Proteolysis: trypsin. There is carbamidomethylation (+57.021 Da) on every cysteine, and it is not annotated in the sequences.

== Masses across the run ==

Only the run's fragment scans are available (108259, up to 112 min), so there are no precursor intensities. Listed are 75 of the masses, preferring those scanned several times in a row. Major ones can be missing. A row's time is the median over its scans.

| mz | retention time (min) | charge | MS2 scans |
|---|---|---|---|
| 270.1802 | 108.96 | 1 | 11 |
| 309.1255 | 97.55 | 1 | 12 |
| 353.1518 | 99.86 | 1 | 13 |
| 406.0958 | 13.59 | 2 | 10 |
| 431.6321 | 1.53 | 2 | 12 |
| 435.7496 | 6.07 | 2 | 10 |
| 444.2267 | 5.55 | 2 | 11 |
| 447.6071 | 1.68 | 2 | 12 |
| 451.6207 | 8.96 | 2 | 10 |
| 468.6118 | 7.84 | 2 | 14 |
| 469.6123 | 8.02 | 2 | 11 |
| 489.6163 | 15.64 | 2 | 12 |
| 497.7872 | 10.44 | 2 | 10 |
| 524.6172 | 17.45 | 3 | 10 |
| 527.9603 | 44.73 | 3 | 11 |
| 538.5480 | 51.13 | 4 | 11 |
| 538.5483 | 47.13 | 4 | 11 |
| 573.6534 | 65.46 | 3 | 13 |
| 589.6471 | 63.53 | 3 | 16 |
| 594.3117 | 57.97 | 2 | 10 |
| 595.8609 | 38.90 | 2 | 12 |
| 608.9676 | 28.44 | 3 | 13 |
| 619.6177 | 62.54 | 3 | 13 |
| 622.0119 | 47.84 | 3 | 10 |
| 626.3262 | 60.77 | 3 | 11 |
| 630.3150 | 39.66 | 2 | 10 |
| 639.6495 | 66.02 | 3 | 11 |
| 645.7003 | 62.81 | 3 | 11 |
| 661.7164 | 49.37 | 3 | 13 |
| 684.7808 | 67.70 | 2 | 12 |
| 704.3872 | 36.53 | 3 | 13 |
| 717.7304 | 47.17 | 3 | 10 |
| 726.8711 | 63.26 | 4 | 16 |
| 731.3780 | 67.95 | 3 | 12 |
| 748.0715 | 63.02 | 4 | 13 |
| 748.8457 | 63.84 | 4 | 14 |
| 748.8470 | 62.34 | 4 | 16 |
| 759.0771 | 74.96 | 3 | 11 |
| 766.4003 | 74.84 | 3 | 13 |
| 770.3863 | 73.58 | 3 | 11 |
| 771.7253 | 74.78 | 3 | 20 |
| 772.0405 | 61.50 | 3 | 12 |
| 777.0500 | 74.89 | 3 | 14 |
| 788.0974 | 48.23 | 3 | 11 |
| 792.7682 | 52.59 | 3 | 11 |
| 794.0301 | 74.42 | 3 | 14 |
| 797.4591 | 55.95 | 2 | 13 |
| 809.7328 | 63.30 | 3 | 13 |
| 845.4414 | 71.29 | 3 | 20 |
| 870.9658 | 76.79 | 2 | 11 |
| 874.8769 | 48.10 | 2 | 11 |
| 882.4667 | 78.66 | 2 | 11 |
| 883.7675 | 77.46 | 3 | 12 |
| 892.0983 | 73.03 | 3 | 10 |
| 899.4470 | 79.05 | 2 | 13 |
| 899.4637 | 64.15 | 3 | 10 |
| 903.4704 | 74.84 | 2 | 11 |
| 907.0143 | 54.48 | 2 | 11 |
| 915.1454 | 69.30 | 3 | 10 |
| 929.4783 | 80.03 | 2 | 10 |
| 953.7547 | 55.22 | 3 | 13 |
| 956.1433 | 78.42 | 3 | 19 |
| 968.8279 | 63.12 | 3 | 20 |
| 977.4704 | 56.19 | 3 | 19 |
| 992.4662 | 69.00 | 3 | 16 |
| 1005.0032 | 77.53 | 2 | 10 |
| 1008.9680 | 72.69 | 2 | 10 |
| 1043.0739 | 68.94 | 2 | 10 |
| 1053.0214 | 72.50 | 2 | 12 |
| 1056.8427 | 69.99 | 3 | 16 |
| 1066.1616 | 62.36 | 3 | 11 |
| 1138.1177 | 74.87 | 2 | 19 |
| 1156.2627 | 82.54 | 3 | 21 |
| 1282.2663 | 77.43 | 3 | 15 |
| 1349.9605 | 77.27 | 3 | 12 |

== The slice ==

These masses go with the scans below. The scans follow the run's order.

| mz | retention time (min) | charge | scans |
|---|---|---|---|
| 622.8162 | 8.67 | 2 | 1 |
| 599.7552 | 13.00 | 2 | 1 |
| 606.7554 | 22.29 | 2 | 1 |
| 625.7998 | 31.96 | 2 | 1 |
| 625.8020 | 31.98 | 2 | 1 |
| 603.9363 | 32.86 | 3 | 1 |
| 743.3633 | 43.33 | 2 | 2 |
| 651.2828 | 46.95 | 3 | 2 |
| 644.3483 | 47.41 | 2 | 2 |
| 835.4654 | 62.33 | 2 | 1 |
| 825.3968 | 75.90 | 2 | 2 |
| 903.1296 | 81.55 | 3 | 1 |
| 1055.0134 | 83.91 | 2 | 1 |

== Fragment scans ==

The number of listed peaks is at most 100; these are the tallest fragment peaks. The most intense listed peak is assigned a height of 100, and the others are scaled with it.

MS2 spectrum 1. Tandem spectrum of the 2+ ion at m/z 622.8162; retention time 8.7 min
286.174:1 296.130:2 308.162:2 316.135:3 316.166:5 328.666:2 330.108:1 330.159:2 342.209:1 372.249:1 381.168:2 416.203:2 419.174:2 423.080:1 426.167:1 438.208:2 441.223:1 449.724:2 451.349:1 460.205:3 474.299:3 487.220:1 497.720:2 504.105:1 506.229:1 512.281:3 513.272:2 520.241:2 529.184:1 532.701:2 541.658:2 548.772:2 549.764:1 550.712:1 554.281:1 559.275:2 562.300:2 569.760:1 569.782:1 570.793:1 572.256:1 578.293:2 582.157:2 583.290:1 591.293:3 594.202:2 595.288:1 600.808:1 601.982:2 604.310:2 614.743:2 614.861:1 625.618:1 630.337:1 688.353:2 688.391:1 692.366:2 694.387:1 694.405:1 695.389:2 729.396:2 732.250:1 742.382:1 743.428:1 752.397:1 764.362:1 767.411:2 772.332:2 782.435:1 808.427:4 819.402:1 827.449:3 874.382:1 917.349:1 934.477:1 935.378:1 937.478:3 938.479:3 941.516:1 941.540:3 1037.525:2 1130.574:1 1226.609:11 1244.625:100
ID: HAVENGYTVVR
Assignment confidence: possible, 50%
Runners-up: something else - possible, 50%
Peak labels: b6-NH3^2 = 296.13, y4 = 474.30, y6 = 694.39, y7 = 808.43, y8 = 937.48, y8+i = 938.48

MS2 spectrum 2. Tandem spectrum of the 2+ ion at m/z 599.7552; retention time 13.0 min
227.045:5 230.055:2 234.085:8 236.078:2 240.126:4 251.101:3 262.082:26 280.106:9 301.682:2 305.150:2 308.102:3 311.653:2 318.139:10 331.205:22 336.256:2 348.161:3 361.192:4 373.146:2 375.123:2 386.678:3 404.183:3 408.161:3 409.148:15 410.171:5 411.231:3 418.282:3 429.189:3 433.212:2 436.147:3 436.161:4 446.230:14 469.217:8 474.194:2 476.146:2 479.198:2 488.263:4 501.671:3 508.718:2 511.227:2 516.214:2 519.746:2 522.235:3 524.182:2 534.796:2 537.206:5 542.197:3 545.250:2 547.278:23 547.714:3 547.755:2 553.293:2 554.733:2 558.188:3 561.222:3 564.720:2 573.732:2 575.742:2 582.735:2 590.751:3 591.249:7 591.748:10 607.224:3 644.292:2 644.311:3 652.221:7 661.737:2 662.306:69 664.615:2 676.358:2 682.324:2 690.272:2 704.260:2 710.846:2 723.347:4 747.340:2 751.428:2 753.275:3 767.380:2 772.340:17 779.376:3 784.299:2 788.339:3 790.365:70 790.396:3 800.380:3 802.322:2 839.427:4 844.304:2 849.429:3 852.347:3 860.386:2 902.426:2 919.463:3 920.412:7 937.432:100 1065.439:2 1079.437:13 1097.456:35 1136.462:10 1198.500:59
ID: TCFQDTDVGR
Assignment confidence: confident, 99%
Peak labels: a2 = 234.09, b2 = 262.08, int(CF) = 308.10, y3 = 331.21, y7-H2O^2 = 386.68, b3 = 409.15, int(CFQ) = 436.16, y4 = 446.23, y8^2 = 469.22, b4 = 537.21, y5 = 547.28, precursor-H2O^2 = 590.75, precursor-NH3^2 = 591.25, precursor-NH3^2+i = 591.75, y6-H2O = 644.29, y6 = 662.31, b6 = 753.28, y7-H2O = 772.34, y7 = 790.37, y8-NH3 = 920.41, y8 = 937.43, y9-H2O = 1079.44, y9 = 1097.46, precursor = 1198.50

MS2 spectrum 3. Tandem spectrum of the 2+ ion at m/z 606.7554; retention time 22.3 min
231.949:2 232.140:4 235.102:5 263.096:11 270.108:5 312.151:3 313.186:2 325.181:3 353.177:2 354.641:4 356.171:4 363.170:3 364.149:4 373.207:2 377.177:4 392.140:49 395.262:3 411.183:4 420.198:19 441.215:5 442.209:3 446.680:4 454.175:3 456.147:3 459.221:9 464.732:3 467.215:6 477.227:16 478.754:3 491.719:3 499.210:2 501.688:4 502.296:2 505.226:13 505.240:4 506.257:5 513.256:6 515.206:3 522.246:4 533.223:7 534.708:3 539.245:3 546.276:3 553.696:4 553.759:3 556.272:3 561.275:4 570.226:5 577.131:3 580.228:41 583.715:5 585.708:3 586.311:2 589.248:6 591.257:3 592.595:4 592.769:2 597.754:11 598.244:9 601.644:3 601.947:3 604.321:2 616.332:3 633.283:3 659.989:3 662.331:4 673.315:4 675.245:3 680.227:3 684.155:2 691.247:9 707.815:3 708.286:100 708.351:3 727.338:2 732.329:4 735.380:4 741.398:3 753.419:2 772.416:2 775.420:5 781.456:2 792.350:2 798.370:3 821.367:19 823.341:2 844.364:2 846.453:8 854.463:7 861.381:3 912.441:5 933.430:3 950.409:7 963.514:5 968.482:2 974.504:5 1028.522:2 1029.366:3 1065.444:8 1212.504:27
ID: FDEIQCGMGR
Assignment confidence: confident, 99%
Peak labels: y2 = 232.14, a2 = 235.10, b2 = 263.10, y6^2 = 354.64, a3 = 364.15, b3 = 392.14, y7^2 = 411.18, y4 = 420.20, a4 = 477.23, b4 = 505.23, y9^2 = 533.22, y5 = 580.23, precursor-H2O^2 = 597.75, precursor-NH3^2 = 598.24, b5 = 633.28, y6 = 708.29, y7 = 821.37, y8 = 950.41, y9 = 1065.44, precursor = 1212.50

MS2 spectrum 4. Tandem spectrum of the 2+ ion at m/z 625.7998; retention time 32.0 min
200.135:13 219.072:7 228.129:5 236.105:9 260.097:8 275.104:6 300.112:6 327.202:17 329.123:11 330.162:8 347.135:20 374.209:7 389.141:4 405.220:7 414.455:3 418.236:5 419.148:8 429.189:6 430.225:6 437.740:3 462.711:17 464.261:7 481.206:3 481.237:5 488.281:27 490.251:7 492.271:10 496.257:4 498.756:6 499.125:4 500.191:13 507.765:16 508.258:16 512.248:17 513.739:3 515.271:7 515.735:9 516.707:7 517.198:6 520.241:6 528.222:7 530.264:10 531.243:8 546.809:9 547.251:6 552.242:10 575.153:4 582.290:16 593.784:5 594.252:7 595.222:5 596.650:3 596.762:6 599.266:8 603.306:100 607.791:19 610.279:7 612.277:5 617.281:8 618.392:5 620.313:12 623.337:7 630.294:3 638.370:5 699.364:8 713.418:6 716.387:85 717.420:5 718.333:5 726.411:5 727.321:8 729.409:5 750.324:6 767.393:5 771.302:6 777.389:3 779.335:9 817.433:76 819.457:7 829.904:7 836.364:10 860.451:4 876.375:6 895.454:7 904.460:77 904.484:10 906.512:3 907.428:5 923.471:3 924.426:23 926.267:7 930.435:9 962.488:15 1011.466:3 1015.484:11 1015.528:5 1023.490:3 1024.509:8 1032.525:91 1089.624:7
ID: SMQSTLDAEIR
Assignment confidence: confident, 99%
Peak labels: b3-H2O = 329.12, int(TLD) = 330.16, b3 = 347.14, int(QSTL) = 430.23, y4 = 488.28, y9-H2O^2 = 507.77, y9-NH3^2 = 508.26, b5-H2O = 517.20, y10^2 = 582.29, y5 = 603.31, precursor-NH3^2 = 617.28, b6-H2O = 630.29, y6-NH3 = 699.36, y6 = 716.39, y7 = 817.43, y8 = 904.46, y9-NH3 = 1015.48, y9 = 1032.53

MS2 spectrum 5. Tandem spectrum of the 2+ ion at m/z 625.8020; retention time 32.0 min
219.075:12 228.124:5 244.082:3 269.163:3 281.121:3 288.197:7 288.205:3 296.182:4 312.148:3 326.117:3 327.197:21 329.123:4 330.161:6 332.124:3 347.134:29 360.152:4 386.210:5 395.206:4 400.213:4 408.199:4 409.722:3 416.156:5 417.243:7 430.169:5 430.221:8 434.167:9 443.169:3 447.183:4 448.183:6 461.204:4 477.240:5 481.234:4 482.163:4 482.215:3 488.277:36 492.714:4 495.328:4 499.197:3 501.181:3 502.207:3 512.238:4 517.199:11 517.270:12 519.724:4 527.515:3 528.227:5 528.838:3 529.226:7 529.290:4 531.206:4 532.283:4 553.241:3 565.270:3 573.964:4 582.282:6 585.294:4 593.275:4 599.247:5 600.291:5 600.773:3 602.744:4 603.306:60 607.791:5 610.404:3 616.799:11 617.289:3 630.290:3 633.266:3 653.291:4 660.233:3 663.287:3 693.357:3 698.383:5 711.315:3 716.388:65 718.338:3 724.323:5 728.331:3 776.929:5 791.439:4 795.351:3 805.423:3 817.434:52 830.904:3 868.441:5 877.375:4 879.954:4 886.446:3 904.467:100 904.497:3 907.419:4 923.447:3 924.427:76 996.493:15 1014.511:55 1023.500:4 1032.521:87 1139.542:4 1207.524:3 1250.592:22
Same precursor as scan 4 and at about the same time. Shared peaks include scan 4's b3, y4, y5, y6, y7, y8, y9 and y10^2.
ID: SMQSTLDAEIR
Assignment confidence: confident, 99%
Peak labels: b2 = 219.08, y2 = 288.21, b3-H2O = 329.12, int(TLD) = 330.16, b3 = 347.13, y3-NH3 = 400.21, b4-H2O = 416.16, y3 = 417.24, b4 = 434.17, int(MQST) = 448.18, y4 = 488.28, b5-H2O = 517.20, y10^2 = 582.28, y5-H2O = 585.29, y5 = 603.31, precursor-H2O^2 = 616.80, precursor-NH3^2 = 617.29, b6-H2O = 630.29, y6-H2O = 698.38, y6 = 716.39, y7 = 817.43, y8-H2O = 886.45, y8 = 904.47, y9-H2O = 1014.51, y9 = 1032.52, precursor = 1250.59

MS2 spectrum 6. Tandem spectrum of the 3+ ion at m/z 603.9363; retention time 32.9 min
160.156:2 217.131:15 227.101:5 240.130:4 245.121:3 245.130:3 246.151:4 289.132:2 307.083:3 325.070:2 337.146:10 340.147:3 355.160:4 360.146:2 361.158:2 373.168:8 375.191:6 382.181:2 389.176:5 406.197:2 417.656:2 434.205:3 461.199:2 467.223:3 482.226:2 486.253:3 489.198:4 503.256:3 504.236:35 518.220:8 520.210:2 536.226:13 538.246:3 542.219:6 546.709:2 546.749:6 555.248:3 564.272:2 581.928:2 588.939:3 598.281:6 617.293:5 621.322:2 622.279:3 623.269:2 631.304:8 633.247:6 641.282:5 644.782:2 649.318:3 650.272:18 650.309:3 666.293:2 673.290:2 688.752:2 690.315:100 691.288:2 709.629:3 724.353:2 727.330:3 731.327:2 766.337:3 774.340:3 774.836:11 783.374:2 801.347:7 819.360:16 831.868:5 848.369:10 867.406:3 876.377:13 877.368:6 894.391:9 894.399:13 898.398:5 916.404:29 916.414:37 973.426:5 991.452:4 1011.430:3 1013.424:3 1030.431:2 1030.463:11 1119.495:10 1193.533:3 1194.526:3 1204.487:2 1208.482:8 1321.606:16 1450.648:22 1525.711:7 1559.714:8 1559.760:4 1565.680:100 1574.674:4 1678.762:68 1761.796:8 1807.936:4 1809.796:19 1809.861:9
ID: MLDEKYNPEWEEAR
Assignment confidence: confident, 99%
Peak labels: int(PE) = 227.10, b2 = 245.13, y2 = 246.15, y5-NH3^2 = 337.15, int(DEK-H2O) = 355.16, int(DEK) = 373.17, y3 = 375.19, int(LDEK) = 486.25, b4 = 489.20, int(KYNP) = 503.26, y4 = 504.24, int(PEWE) = 542.22, b5 = 617.29, b10-H2O^2 = 644.78, y5-NH3 = 673.29, y5 = 690.32, y12-H2O^2 = 774.34, y12-NH3^2 = 774.84, y6-H2O = 801.35, y6 = 819.36, b7-H2O = 876.38, b7-NH3 = 877.37, b7 = 894.40, y7-H2O = 898.40, y7 = 916.41, b8-H2O = 973.43, b8 = 991.45, y8-NH3 = 1013.42, y8 = 1030.46, y9 = 1193.53, y9+i = 1194.53, y10 = 1321.61, y11 = 1450.65, y12 = 1565.68, y13 = 1678.76, precursor = 1809.80

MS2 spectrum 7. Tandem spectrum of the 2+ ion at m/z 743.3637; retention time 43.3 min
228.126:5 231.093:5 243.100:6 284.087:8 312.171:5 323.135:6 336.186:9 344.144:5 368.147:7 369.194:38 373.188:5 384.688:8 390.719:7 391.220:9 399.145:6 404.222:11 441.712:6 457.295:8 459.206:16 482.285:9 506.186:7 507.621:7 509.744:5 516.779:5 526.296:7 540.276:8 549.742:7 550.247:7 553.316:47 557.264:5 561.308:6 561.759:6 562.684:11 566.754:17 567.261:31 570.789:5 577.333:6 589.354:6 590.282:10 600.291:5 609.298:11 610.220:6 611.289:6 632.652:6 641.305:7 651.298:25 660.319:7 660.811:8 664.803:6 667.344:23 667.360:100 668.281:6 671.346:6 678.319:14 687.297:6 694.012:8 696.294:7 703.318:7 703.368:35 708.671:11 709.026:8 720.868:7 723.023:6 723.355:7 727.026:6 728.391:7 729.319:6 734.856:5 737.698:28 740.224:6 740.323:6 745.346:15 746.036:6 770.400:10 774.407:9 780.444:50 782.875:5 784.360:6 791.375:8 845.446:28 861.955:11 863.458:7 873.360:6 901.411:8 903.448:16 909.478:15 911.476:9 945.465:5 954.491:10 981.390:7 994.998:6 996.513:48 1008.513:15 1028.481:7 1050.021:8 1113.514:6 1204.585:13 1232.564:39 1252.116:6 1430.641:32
ID: unknown

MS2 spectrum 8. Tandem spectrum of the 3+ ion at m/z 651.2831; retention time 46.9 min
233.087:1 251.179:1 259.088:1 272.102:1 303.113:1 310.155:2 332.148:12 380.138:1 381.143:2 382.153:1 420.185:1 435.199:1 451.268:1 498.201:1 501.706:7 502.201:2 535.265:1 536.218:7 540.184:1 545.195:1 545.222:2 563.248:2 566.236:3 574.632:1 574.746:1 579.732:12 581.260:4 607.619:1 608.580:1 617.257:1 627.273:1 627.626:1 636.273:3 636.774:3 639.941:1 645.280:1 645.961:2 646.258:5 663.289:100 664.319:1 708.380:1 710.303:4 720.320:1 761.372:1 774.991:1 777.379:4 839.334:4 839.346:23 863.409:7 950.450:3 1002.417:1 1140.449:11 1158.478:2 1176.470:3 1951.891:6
ID: GHADLSEEYSSIPMEMR
Assignment confidence: confident, 99%
Peak labels: int(EE) = 259.09, y5^2 = 332.15, b4 = 381.14, y3 = 435.20, b9^2 = 501.71, b10-H2O^2 = 536.22, b10^2 = 545.22, b6-H2O = 563.25, y4 = 566.24, b11-H2O^2 = 579.73, b6 = 581.26, b12-H2O^2 = 636.27, b12-H2O^2+i = 636.77, b12^2 = 645.28, y5-NH3 = 646.26, y5 = 663.29, b7 = 710.30, b8 = 839.35, y7 = 863.41, b9 = 1002.42, b11 = 1176.47

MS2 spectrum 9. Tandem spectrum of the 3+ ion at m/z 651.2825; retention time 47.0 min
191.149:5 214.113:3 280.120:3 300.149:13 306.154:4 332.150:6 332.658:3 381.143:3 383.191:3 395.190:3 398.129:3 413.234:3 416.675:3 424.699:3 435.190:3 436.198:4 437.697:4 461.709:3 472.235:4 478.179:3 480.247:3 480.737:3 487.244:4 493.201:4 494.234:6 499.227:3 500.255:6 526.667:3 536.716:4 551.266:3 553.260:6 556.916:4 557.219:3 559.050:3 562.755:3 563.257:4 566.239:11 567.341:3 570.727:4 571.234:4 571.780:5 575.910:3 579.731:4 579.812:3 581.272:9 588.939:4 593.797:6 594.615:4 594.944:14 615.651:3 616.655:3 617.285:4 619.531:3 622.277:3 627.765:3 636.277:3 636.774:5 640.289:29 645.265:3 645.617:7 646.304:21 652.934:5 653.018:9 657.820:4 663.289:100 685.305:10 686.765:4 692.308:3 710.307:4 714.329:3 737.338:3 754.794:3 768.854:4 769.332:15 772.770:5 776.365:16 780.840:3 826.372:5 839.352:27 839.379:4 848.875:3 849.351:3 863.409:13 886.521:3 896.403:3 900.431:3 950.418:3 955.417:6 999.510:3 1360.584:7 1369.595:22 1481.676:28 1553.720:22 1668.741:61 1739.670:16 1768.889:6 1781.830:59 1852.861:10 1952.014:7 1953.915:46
The same precursor as scan 8 and at about the same time. The peaks in common include that scan's b6, b7, b8, y4, y5, y5^2 and y7.
ID: GHADLSEEYSSIPMEMR
Assignment confidence: confident, 99%
Peak labels: y2 = 306.15, y5^2 = 332.15, b5 = 494.23, b6-H2O = 563.26, y4 = 566.24, b11-H2O^2 = 579.73, b6 = 581.27, b12-H2O^2 = 636.28, precursor-NH3^3 = 645.62, y5 = 663.29, b7-H2O = 692.31, b7 = 710.31, y6 = 776.37, b8 = 839.35, y7 = 863.41, y13-H2O = 1553.72, y14-H2O = 1668.74

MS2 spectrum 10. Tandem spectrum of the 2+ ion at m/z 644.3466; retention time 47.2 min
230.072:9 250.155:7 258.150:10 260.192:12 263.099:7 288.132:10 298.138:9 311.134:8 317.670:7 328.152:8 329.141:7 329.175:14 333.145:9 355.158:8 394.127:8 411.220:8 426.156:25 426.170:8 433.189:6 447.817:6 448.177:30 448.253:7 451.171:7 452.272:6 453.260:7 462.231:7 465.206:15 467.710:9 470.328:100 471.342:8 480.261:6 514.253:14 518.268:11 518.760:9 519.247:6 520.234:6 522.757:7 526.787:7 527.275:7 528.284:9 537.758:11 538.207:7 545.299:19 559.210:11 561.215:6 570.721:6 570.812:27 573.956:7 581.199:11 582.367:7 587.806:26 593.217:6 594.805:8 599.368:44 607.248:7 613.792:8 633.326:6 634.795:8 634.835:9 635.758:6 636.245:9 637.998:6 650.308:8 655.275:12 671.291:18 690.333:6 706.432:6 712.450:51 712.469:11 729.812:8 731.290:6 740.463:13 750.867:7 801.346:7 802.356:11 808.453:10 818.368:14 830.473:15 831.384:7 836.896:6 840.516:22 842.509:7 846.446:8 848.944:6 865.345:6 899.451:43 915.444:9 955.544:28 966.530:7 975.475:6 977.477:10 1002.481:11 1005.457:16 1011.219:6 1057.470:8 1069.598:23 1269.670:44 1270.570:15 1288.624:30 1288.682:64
ID: FANDQLEPLIK
Assignment confidence: confident, 99%
Peak labels: y2 = 260.19, b4 = 448.18, y4 = 470.33, y9-NH3^2 = 526.79, b5-NH3 = 559.21, y10^2 = 570.81, y5 = 599.37, y6 = 712.47, b7-NH3 = 801.35, b7 = 818.37, y7 = 840.52, y8 = 955.54, y9 = 1069.60

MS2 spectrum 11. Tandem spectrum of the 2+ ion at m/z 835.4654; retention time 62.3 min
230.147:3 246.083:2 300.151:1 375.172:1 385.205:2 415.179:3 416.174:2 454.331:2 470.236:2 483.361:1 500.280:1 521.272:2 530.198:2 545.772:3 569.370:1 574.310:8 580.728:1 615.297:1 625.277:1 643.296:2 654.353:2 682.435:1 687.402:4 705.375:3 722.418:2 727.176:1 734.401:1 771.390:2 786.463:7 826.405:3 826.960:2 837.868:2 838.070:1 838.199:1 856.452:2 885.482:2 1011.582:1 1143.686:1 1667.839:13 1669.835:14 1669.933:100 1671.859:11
ID: LDADLDKIVIGQIEK
Assignment confidence: probable, 90%
Peak labels: b3 = 300.15, b4 = 415.18, y4-NH3 = 500.28, y5 = 574.31, a6 = 615.30, b6-H2O = 625.28, b6 = 643.30, y6 = 687.40, b7 = 771.39, y7 = 786.46, precursor-NH3^2 = 826.96

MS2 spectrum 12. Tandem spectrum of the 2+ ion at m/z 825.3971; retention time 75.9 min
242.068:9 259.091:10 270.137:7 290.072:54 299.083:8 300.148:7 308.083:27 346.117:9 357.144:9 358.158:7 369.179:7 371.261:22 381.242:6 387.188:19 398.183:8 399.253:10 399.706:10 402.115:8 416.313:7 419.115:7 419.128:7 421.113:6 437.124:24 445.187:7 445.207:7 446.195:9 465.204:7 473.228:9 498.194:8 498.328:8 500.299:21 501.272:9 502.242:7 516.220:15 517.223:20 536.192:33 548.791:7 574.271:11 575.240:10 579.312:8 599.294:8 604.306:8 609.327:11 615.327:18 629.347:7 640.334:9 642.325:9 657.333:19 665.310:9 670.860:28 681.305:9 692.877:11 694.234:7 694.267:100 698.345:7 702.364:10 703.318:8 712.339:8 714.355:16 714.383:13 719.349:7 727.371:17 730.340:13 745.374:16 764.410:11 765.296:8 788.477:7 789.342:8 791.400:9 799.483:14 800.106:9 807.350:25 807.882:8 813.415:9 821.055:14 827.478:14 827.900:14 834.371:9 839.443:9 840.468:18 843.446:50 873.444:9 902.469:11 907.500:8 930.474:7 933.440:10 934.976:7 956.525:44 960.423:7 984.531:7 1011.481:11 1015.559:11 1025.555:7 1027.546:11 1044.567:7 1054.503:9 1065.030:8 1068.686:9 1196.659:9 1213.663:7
ID: SVVITDEVISAVEEC
Assignment confidence: confident, 99%
Peak labels: y2 = 308.08, int(VEE) = 358.16, a4 = 371.26, b4-H2O = 381.24, int(SAVE) = 387.19, b4 = 399.25, y3-H2O = 419.13, y3 = 437.12, int(TDEV) = 445.19, b5 = 500.30, y4 = 536.19, b6 = 615.33, y6 = 694.27, y7-H2O = 789.34, y7 = 807.35, b8 = 843.45, b9 = 956.53, b10-H2O = 1025.56, b12 = 1213.66

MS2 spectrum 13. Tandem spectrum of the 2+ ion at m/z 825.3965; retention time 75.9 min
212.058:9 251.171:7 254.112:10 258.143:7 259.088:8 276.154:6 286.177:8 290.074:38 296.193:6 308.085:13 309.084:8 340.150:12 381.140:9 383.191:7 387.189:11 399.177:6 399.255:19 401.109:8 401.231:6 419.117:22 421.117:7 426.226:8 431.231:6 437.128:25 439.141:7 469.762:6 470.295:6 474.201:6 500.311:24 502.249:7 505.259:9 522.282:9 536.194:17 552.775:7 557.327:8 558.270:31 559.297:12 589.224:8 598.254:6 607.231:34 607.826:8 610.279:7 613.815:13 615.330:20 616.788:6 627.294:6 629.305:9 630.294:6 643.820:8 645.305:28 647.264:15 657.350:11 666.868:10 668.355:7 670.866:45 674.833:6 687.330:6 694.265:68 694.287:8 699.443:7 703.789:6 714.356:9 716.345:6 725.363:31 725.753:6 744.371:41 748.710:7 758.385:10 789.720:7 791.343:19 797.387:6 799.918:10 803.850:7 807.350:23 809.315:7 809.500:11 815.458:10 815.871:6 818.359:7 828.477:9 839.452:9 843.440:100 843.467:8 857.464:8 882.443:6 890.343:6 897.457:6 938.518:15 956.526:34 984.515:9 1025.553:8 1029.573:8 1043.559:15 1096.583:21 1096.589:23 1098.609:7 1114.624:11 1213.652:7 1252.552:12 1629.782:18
The same precursor as scan 12 and at about the same time. Recurring here: scan 12's b8, b9, b12, y2, y3, y4, y6 and y7.
ID: SVVITDEVISAVEEC
Assignment confidence: confident, 99%
Peak labels: int(SAV) = 258.14, b3 = 286.18, y2-H2O = 290.07, y2 = 308.09, b4 = 399.26, y3-H2O = 419.12, y3 = 437.13, b5 = 500.31, y4 = 536.19, y5-H2O = 589.22, y5 = 607.23, b6 = 615.33, y6 = 694.27, b7 = 744.37, y7 = 807.35, b8 = 843.44, b9-H2O = 938.52, b9 = 956.53, b10-H2O = 1025.55, b10 = 1043.56, b11-H2O = 1096.59, b12 = 1213.65

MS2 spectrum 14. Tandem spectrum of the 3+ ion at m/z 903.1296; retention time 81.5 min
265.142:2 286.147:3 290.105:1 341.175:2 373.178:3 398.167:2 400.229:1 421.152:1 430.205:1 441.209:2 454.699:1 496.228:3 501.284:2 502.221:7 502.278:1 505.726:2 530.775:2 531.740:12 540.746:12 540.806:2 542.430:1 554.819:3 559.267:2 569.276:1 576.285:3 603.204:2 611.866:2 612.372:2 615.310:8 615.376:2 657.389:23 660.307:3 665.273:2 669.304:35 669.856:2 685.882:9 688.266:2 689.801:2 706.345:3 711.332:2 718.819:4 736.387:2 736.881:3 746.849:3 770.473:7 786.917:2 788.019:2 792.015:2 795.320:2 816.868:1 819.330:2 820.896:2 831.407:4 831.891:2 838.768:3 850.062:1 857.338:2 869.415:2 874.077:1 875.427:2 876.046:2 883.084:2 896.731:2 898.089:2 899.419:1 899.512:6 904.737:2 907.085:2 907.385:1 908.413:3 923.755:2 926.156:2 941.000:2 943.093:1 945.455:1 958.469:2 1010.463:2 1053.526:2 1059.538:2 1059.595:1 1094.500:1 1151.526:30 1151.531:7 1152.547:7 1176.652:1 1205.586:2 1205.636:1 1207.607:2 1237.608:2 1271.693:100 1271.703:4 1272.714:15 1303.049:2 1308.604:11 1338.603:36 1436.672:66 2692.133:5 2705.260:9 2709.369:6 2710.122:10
ID: HGVEEENITAAWVPGAFEIPITAQK
Assignment confidence: possible, 45%
Runners-up: HGVEEENITAAWVPGAFEIPLTAQK - possible, 45%
Peak labels for the leading candidate: b7^2 = 398.17, int(TAAW) = 430.21, b8^2 = 454.70, b9-H2O^2 = 496.23, b10-H2O^2 = 531.74, b10^2 = 540.75, int(PGAFEI) = 615.31, y6 = 657.39, b12-H2O^2 = 660.31, b12^2 = 669.30, y13^2 = 685.88, y7 = 770.47, b7 = 795.32, b16^2 = 831.41, y8 = 899.51, b8 = 908.41, b11 = 1151.53, y22^2 = 1207.61, y12 = 1271.70, b13 = 1436.67

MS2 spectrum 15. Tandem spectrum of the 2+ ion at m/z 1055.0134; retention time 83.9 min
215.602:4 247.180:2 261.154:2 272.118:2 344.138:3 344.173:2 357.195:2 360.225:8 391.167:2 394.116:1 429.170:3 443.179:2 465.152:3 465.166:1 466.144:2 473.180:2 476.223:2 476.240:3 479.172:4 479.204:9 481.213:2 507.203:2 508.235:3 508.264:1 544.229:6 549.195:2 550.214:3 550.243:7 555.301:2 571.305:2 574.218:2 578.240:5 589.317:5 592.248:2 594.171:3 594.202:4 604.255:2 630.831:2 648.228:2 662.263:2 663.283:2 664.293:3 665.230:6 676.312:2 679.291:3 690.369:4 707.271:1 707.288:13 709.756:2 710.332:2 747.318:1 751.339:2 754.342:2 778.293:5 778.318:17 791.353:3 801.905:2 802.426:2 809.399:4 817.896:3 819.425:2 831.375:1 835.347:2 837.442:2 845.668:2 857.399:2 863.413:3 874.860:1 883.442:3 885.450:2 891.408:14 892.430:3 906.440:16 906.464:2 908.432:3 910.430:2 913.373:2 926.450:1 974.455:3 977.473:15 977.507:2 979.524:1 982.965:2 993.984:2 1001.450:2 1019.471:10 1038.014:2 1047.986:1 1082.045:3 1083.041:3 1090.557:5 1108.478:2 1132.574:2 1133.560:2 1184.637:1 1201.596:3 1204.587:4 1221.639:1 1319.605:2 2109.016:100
ID: LDDYAEALQLADTTLDDVK
Assignment confidence: confident, 99%
Peak labels: y4 = 476.24, int(DYAE) = 479.17, b4 = 507.20, y5-H2O = 571.31, b5 = 578.24, y5 = 589.32, a6 = 679.29, y6 = 690.37, b6 = 707.29, b7 = 778.32, y15^2 = 801.91, a8 = 863.41, y16^2 = 883.44, b8 = 891.41, y8 = 906.44, y9 = 977.47, b9-H2O = 1001.45, b9 = 1019.47, y10 = 1090.56, b10 = 1132.57, y11-NH3 = 1201.60, precursor = 2109.02

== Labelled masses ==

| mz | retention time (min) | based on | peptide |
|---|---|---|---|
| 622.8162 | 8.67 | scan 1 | HAVENGYTVVR (only a guess) |
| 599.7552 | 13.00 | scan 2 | TCFQDTDVGR |
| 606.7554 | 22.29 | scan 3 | FDEIQCGMGR |
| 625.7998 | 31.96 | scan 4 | SMQSTLDAEIR |
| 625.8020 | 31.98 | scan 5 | SMQSTLDAEIR |
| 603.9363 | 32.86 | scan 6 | MLDEKYNPEWEEAR |
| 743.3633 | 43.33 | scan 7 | unassigned |
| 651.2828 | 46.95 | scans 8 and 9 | GHADLSEEYSSIPMEMR |
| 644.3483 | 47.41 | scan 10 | FANDQLEPLIK |
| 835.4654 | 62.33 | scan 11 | LDADLDKIVIGQIEK |
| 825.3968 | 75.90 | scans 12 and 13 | SVVITDEVISAVEEC |
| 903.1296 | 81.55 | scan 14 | HGVEEENITAAWVPGAFEIPITAQK (I or L uncertain) |
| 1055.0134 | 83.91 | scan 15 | LDDYAEALQLADTTLDDVK |